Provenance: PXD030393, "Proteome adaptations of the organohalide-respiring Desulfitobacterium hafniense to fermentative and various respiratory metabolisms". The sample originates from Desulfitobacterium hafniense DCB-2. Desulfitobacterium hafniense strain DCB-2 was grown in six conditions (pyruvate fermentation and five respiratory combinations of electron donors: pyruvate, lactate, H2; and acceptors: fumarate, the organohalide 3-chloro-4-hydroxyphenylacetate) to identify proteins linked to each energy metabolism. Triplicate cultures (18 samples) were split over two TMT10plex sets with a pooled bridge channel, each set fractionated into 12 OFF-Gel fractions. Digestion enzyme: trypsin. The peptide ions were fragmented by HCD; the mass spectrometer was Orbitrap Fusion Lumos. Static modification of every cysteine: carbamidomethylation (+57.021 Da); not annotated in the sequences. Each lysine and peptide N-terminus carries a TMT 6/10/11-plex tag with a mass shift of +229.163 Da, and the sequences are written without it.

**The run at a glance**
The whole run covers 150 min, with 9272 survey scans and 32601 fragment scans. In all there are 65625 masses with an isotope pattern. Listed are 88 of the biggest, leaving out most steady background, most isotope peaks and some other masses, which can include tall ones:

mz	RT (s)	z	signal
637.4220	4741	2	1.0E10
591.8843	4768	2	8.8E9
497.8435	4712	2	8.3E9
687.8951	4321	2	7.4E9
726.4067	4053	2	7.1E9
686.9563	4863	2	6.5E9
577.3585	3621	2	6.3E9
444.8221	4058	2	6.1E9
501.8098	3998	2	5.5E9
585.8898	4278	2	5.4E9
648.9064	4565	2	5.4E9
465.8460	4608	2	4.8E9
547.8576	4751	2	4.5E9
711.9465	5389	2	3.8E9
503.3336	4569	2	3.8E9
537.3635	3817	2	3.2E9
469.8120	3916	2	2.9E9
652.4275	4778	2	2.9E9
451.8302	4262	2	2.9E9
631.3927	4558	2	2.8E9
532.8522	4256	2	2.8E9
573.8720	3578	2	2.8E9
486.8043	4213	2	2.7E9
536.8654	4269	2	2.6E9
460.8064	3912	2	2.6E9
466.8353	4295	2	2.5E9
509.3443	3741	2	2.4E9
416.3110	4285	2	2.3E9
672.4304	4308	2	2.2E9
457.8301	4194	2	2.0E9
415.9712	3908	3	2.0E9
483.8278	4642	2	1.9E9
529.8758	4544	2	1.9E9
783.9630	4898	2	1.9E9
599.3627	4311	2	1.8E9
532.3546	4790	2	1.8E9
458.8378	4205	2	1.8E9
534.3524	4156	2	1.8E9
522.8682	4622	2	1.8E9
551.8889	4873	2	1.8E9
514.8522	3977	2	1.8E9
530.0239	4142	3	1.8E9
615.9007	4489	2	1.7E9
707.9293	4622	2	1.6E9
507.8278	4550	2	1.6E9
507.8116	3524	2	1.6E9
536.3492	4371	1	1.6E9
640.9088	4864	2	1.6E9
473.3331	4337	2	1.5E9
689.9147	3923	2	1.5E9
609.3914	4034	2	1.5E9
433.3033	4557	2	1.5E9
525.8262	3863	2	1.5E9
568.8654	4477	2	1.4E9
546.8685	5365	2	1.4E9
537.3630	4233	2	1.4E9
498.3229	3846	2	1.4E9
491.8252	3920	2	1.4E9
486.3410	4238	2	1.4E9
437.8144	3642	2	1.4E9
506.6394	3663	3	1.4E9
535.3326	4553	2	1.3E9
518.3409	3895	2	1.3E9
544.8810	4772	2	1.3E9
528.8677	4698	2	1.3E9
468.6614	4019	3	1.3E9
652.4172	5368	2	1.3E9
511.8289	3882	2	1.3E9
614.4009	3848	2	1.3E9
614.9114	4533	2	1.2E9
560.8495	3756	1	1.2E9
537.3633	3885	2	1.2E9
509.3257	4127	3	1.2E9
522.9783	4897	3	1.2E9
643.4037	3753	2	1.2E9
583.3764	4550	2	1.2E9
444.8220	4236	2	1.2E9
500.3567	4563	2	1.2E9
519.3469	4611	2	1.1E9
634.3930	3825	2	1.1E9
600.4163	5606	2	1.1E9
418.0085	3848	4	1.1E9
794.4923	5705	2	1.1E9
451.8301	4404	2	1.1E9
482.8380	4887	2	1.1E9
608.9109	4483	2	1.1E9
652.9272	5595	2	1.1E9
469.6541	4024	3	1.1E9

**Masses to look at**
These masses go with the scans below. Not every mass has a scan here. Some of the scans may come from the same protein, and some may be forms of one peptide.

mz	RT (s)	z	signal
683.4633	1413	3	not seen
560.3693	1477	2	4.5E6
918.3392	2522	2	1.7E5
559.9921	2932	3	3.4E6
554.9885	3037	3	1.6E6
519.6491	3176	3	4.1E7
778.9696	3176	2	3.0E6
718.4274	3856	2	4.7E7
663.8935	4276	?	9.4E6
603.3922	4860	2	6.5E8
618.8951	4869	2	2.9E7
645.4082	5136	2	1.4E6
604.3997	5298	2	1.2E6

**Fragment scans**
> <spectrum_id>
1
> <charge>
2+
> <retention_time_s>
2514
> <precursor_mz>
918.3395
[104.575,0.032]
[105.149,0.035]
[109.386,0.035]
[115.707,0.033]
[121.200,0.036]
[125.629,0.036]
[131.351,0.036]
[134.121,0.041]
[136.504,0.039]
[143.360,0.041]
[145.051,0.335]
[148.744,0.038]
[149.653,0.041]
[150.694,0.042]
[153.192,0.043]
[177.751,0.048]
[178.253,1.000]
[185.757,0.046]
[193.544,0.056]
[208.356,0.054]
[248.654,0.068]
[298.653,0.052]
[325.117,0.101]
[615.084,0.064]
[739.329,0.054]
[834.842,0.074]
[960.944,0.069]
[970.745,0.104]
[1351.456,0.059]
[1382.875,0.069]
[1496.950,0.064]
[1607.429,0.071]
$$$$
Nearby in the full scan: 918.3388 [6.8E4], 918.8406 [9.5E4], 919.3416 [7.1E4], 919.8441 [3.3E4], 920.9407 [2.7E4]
Sequence: not identified

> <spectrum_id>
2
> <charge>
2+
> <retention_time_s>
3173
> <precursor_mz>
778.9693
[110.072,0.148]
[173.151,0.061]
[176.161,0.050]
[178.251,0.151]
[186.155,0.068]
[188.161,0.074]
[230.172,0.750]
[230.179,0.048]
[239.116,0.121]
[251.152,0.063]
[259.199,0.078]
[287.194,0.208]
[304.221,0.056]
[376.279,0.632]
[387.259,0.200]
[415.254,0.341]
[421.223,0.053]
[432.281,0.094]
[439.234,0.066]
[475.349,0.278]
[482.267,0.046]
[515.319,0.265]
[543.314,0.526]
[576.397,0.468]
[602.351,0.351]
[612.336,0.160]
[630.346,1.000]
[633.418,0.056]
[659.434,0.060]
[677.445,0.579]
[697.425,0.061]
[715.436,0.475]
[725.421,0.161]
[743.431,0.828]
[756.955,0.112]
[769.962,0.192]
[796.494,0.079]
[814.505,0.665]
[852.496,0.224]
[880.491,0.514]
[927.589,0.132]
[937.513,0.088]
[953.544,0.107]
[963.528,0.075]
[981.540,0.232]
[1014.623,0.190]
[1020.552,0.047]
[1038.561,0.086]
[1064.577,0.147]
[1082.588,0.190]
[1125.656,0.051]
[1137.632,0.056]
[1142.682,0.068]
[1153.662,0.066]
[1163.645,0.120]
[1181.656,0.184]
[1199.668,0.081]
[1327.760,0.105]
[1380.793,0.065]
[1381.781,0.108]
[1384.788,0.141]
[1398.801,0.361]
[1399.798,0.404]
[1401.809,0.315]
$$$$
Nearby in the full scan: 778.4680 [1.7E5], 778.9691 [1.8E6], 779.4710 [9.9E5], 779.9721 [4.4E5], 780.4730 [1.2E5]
Sequence: GQQSIHTTVK (confident)
Assigned peaks:
ion	m/z
b4+	630.346
b5+	743.431
intact tag	230.172
y5+	814.505
y1+	376.279
y4+	677.445
b3+	543.314
b6+	880.491
a5+	715.436
y3+	576.397
a4+	602.351
b2+	415.254
y2+	475.349
a3+	515.319
b7+	981.540
a6+	852.496
b1+	287.194
a2+	387.259
parent-H2O++	769.962
y7+	1014.623
b8+	1082.588
b9+	1181.656
b5-H2O+	725.421
b4-H2O+	612.336
Imm-H	110.072
b8-H2O+	1064.577
y6+	927.589
internal HT	239.116
b9-H2O+	1163.645
a7+	953.544
y5-H2O+	796.494
a1+	259.199
b7-H2O+	963.528
y8+	1142.682
internal SIHT	439.234
a9+	1153.662
internal IH	251.152
y4-H2O+	659.434
y8-NH3+	1125.656
b7-H2O++	482.267

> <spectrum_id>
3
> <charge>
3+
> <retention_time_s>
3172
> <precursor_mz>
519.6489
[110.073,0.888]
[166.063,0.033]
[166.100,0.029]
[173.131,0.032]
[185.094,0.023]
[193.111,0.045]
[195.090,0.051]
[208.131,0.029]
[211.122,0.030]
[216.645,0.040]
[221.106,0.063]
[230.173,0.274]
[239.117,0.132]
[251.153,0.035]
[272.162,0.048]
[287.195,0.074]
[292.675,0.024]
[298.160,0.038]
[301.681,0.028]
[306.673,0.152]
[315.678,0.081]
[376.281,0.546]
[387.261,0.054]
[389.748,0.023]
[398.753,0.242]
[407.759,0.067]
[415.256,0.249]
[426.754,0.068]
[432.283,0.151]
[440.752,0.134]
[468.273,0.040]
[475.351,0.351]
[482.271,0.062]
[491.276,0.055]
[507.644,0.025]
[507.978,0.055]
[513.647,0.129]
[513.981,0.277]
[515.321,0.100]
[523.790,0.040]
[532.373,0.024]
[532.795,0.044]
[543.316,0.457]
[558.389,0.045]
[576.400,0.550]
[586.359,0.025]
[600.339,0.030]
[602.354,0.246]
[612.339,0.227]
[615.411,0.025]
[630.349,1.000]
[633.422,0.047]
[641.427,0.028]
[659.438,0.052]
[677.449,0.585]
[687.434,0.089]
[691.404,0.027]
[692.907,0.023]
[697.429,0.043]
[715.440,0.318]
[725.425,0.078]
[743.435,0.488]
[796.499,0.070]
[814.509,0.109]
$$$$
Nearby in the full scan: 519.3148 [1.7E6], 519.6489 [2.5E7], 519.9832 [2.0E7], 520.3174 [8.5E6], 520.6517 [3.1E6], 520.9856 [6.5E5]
Same neutral mass as scan 2, in a different charge state and at about the same time. The peaks in common include scan 2's b3+, b4+, b5+, y1+, y2+, y3+, y4+ and y5+.
Sequence: GQQSIHTTVK (confident)
Assigned peaks:
ion	m/z
b4+	630.349
Imm-H	110.073
y4+	677.449
y3+	576.400
y1+	376.281
b5+	743.435
b3+	543.316
y2+	475.351
a5+	715.440
intact tag	230.173
b2+	415.256
a4+	602.354
y5-H2O++	398.753
b4-H2O+	612.339
b6++	440.752
internal HT	239.117
parent-H2O+++	513.647
y5+	814.509
a3+	515.321
b5-H2O+	725.425
b1+	287.195
y5-H2O+	796.499
y5++	407.759
internal HT-H2O	221.106
b7-H2O++	482.271
b7++	491.276
a2+	387.261
y4-H2O+	659.438
y3-H2O+	558.389
b8-H2O++	532.795
internal IH	251.153
internal HT-CO	211.122

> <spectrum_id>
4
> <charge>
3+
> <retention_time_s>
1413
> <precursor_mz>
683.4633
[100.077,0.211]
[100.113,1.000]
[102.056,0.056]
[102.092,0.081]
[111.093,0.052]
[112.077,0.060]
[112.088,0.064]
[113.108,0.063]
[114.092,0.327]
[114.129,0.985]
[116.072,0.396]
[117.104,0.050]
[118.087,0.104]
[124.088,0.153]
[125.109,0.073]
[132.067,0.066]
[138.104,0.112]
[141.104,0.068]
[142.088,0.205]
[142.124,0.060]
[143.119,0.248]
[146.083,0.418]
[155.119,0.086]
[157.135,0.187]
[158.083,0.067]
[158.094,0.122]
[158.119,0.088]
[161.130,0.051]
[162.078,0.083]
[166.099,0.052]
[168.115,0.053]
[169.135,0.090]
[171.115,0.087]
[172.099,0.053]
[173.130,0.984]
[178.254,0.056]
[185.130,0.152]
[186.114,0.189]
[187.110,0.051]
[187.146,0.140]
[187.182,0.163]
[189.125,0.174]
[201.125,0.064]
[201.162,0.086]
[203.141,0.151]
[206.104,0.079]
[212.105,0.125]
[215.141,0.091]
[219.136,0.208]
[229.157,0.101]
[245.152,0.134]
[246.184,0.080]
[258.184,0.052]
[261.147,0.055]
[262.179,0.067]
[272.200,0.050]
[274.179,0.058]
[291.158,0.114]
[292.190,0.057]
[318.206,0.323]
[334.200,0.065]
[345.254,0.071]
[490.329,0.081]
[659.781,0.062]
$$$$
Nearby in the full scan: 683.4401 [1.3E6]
Sequence: no reliable match

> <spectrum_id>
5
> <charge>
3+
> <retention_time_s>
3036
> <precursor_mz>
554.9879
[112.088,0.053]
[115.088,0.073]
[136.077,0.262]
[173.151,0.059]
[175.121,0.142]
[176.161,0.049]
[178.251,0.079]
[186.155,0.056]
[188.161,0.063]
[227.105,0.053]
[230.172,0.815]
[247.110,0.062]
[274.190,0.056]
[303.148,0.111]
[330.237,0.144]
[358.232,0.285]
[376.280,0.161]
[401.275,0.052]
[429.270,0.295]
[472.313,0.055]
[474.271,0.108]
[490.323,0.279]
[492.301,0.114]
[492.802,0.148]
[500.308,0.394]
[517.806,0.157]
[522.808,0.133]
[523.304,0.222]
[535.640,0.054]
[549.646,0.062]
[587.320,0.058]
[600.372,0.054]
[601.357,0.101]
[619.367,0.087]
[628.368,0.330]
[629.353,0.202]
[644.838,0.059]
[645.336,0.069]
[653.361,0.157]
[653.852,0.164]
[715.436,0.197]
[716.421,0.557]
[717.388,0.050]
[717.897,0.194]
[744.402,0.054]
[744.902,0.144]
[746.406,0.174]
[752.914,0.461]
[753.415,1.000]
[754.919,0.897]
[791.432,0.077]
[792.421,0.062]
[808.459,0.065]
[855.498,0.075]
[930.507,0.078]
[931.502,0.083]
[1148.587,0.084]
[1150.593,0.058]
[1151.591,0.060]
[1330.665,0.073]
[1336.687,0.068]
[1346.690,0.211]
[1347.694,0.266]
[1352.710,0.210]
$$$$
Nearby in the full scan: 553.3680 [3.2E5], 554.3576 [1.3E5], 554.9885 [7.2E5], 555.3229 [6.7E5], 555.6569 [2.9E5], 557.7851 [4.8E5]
Sequence: QAAQYRPQ(+0.98)NK (likely); alternatively QAAQ(+0.98)YRPQNK (unlikely)
The fragments leave the site open.
Assigned peaks for the first candidate:
ion	m/z
intact tag	230.172
y4+	716.421
b3+	500.308
b4+	628.368
b2+	429.270
b1+	358.232
y2+	490.323
Imm-Y	136.077
y1+	376.280
y9++	653.361
a1+	330.237
b6++	474.271
y3-H2O+	601.357
y3+	619.367
b6-NH3+ isotope	931.502
b6-NH3+	930.507
b5+	791.432
y5-NH3+	855.498
b8++	587.320
a3+	472.313
a4+	600.372
Imm-R-NH3	112.088
a2+	401.275

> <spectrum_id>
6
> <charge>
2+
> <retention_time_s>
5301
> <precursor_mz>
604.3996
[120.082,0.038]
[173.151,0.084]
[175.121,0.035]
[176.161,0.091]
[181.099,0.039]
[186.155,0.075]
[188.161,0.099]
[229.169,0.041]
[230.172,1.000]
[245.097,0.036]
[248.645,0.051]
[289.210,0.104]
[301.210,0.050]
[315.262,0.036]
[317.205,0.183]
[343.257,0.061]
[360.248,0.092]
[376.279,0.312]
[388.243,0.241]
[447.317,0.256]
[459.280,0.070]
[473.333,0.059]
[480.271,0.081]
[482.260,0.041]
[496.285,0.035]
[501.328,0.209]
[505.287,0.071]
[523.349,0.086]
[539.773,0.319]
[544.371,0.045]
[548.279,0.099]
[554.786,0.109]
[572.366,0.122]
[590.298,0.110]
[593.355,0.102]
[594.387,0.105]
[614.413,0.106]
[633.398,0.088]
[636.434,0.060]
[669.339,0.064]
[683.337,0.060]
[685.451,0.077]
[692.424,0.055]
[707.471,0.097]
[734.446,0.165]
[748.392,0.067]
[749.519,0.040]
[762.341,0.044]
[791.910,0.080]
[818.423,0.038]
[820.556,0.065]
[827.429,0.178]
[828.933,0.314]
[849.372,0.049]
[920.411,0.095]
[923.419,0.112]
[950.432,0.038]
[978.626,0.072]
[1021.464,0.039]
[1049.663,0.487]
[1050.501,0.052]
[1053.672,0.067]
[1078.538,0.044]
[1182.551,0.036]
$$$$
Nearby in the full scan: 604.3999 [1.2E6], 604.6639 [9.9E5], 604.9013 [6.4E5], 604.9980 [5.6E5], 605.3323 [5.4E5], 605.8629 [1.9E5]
Sequence: SALALFK (probable)
Assigned peaks:
ion	m/z
intact tag	230.172
y1+	376.279
b2+	388.243
b3+	501.328
b1+	317.205
b4+	572.366
a1+	289.210
y4+	707.471
a2+	360.248
y2+	523.349
b5+	685.451
y5+	820.556
y3+	636.434
a3+	473.333
a4+	544.371
Imm-F	120.082

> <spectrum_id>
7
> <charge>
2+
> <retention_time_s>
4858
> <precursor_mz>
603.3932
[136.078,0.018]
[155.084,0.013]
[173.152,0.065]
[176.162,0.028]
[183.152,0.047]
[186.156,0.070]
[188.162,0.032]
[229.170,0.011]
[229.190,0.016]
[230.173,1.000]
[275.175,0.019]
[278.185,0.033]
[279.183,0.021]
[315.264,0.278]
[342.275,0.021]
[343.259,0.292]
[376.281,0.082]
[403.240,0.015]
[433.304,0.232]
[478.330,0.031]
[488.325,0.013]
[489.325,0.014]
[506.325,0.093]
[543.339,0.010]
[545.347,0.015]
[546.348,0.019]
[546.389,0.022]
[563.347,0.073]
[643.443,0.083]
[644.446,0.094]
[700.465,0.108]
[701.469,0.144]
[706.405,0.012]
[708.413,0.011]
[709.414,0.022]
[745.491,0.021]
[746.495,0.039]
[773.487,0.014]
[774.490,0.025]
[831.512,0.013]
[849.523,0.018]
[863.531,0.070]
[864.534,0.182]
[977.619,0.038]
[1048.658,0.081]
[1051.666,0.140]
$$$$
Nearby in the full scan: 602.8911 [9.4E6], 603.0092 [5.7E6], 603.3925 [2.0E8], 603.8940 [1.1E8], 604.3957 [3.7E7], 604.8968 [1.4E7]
Sequence: IYGPIGK (confident)
Assigned peaks:
ion	m/z
intact tag	230.173
b1+	343.259
a1+	315.264
y2+	433.304
y5+	700.465
b2+	506.325
y4+	643.443
y1+	376.281
b3+	563.347
y6+	863.531
a2+	478.330
y3+	546.389
a5+	745.491
Imm-Y	136.078
b5+	773.487

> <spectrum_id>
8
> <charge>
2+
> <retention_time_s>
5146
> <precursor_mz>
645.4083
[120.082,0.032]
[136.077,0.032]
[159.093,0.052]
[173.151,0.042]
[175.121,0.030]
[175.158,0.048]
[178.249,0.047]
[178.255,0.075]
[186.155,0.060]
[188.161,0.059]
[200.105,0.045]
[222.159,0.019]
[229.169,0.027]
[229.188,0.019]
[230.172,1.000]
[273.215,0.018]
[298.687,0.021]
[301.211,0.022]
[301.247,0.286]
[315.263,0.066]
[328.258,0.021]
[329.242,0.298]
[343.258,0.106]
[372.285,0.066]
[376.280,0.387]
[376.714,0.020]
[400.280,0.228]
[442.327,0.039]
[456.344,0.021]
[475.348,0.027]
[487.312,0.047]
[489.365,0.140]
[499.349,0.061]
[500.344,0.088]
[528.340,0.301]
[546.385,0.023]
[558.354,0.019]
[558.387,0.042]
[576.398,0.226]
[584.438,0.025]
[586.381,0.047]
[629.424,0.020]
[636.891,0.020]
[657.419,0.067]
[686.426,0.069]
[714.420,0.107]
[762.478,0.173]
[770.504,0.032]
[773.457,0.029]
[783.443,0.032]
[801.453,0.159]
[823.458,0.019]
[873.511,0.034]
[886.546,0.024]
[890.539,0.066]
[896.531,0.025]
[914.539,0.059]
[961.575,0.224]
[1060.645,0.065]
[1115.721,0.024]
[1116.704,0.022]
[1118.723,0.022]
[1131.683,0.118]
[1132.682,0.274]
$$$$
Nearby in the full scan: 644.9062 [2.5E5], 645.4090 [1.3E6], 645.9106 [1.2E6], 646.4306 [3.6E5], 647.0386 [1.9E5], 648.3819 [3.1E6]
Sequence: VAQWSIK (confident)
Assigned peaks:
ion	m/z
intact tag	230.172
y1+	376.280
b3+	528.340
b1+	329.242
a1+	301.247
b2+	400.280
y3+	576.398
y6+	961.575
y4+	762.478
b5+	801.453
y2+	489.365
b4+	714.420
a3+	500.344
a4+	686.426
a2+	372.285
y5+	890.539
b6+	914.539
Imm-W	159.093
internal AQ	200.105
y3-H2O+	558.387
y5-NH3+	873.511
b5-H2O+	783.443
a5+	773.457
b6-H2O+	896.531
a6+	886.546
parent-NH3++	636.891

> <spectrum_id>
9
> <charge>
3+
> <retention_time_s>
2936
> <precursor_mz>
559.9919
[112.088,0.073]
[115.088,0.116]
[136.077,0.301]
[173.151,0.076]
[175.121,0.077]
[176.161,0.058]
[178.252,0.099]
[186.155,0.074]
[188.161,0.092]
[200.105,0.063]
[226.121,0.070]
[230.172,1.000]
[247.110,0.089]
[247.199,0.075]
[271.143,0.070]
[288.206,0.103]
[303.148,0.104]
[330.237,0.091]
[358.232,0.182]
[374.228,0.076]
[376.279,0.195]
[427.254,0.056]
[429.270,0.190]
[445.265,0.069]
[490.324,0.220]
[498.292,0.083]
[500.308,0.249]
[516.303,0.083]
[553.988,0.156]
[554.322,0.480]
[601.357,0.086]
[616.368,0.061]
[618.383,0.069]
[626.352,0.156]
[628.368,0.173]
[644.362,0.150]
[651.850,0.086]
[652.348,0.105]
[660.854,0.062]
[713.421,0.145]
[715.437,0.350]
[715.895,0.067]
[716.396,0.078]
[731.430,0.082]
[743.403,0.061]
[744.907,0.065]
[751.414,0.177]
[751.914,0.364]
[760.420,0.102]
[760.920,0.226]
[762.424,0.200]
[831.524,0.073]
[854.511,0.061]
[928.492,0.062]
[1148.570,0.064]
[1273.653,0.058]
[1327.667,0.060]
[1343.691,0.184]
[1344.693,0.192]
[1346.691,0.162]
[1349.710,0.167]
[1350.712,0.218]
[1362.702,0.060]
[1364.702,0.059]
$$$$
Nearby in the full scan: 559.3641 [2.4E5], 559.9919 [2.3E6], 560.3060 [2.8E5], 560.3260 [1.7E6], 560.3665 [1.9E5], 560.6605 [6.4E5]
Sequence: QAAQYRP(+15.99)QNK (possible)
Assigned peaks:
ion	m/z
intact tag	230.172
Imm-Y	136.077
b3+	500.308
y2+	490.324
y1+	376.279
b2+	429.270
b1+	358.232
b4+	628.368
parent-H2O+++	553.988
y4-H2O+	713.421
b9++ isotope	652.348
a1+	330.237
y3-NH3+	601.357
b9++	651.850
y4+	731.430
Imm-R-NH3	112.088
internal AAQ	271.143
y3+	618.383

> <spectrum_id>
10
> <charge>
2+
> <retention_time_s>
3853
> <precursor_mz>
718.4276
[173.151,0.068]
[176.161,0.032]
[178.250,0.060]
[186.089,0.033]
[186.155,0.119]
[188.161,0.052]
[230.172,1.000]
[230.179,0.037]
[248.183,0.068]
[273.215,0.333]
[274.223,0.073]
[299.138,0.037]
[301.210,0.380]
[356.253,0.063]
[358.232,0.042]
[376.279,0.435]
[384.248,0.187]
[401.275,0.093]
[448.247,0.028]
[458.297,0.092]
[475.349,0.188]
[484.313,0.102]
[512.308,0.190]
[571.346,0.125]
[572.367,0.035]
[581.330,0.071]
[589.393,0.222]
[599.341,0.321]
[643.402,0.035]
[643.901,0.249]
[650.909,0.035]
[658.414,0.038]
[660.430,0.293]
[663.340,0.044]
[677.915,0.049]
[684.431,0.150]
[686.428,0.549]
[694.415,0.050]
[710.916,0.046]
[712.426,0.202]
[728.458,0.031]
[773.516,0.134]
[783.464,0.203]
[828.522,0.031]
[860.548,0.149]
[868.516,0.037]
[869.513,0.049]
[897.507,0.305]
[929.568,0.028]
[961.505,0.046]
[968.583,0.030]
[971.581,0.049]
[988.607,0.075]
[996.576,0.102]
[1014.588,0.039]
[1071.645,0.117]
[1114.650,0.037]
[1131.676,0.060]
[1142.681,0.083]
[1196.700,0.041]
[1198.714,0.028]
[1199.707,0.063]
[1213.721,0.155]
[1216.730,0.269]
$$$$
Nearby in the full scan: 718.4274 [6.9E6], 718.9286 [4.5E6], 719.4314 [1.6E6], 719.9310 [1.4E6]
Sequence: AM(+15.99)QSIANVK (confident)
Assigned peaks:
ion	m/z
intact tag	230.172
parent-CH4SO++	686.428
y1+	376.279
b1+	301.210
a1+	273.215
b4-CH4SO+	599.341
b7-CH4SO+	897.507
y4+	660.430
y3+	589.393
b6-CH4SO+	783.464
b5-CH4SO+	712.426
b3-CH4SO+	512.308
y2+	475.349
b2-CH4SO+	384.248
y6+	860.548
y5+	773.516
y8-CH4SO+	1071.645
b8-CH4SO+	996.576
y7+	988.607
y7-NH3+	971.581
b7+	961.505
b4+	663.340
y4-NH3+	643.402
y3-NH3+	572.367
b2+	448.247

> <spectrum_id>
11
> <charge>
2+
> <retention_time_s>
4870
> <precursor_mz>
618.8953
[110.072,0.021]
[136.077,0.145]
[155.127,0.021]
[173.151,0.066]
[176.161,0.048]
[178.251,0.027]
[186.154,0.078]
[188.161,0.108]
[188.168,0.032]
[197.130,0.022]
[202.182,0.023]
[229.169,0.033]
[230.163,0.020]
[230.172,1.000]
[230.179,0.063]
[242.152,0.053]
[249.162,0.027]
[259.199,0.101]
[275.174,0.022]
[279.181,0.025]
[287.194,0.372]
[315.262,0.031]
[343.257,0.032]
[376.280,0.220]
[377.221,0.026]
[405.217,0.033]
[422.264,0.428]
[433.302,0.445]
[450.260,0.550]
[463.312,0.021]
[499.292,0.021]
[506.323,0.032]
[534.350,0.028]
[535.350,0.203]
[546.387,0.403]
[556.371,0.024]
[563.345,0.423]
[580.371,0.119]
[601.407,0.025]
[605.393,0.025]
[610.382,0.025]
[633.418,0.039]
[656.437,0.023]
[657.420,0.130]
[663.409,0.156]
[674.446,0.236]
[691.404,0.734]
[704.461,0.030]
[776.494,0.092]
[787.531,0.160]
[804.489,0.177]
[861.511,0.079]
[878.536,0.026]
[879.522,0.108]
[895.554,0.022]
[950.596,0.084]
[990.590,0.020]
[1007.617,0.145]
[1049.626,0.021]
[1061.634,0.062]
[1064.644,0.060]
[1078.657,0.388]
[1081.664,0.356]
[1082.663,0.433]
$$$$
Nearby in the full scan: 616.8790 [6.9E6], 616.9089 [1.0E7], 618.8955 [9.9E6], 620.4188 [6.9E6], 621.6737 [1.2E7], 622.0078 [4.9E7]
Sequence: GYLQLGK (confident)
Assigned peaks:
ion	m/z
intact tag	230.172
b4+	691.404
b2+	450.260
y2+	433.302
a2+	422.264
b3+	563.345
y3+	546.387
b1+	287.194
y4+	674.446
y1+	376.280
a3+	535.350
b5+	804.489
y5+	787.531
a4+	663.409
Imm-Y	136.077
y4-NH3+	657.420
a1+	259.199
a5+	776.494
y6+	950.596
b6+	861.511
internal LQ	242.152
internal YLQ	405.217
parent-NH3++	610.382
y4-H2O+	656.437

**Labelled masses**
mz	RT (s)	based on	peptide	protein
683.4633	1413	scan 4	unassigned	-
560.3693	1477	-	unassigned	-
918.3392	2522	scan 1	unassigned	-
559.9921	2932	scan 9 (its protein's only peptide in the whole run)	QAAQYRP(+15.99)QNK (uncertain)	Nitrate reductase gamma subunit (B8G0P7), if the peptide is right (rests on one peptide)
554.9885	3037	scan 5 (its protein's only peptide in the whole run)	QAAQYRPQ(+0.98)NK (site uncertain)	Nitrate reductase gamma subunit (B8G0P7) (rests on one peptide)
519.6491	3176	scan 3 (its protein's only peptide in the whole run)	GQQSIHTTVK	Methyl-accepting chemotaxis sensory transducer with Cache sensor (B8FY43) (rests on one peptide)
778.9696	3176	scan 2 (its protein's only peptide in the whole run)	GQQSIHTTVK	Methyl-accepting chemotaxis sensory transducer with Cache sensor (B8FY43) (rests on one peptide)
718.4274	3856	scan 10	AM(+15.99)QSIANVK	DSY3154
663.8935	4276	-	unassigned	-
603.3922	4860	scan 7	IYGPIGK	DSY3154
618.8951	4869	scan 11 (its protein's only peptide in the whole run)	GYLQLGK	Signal transduction histidine kinase regulating citrate/malate metabolism (B8FUS0) (rests on one peptide)
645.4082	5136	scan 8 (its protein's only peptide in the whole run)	VAQWSIK	Metal dependent phosphohydrolase (B8G203) (rests on one peptide)
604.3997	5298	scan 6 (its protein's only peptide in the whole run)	SALALFK	8-oxoguanine DNA glycosylase (Q24ZT7) (rests on one peptide)

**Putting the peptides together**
- Scans 7 and 10: 2 peptides of Probable glycine betaine transporter (DSY3154, Q24SP9). These scans cover residues 181-187 and 251-259 of its 496 residues.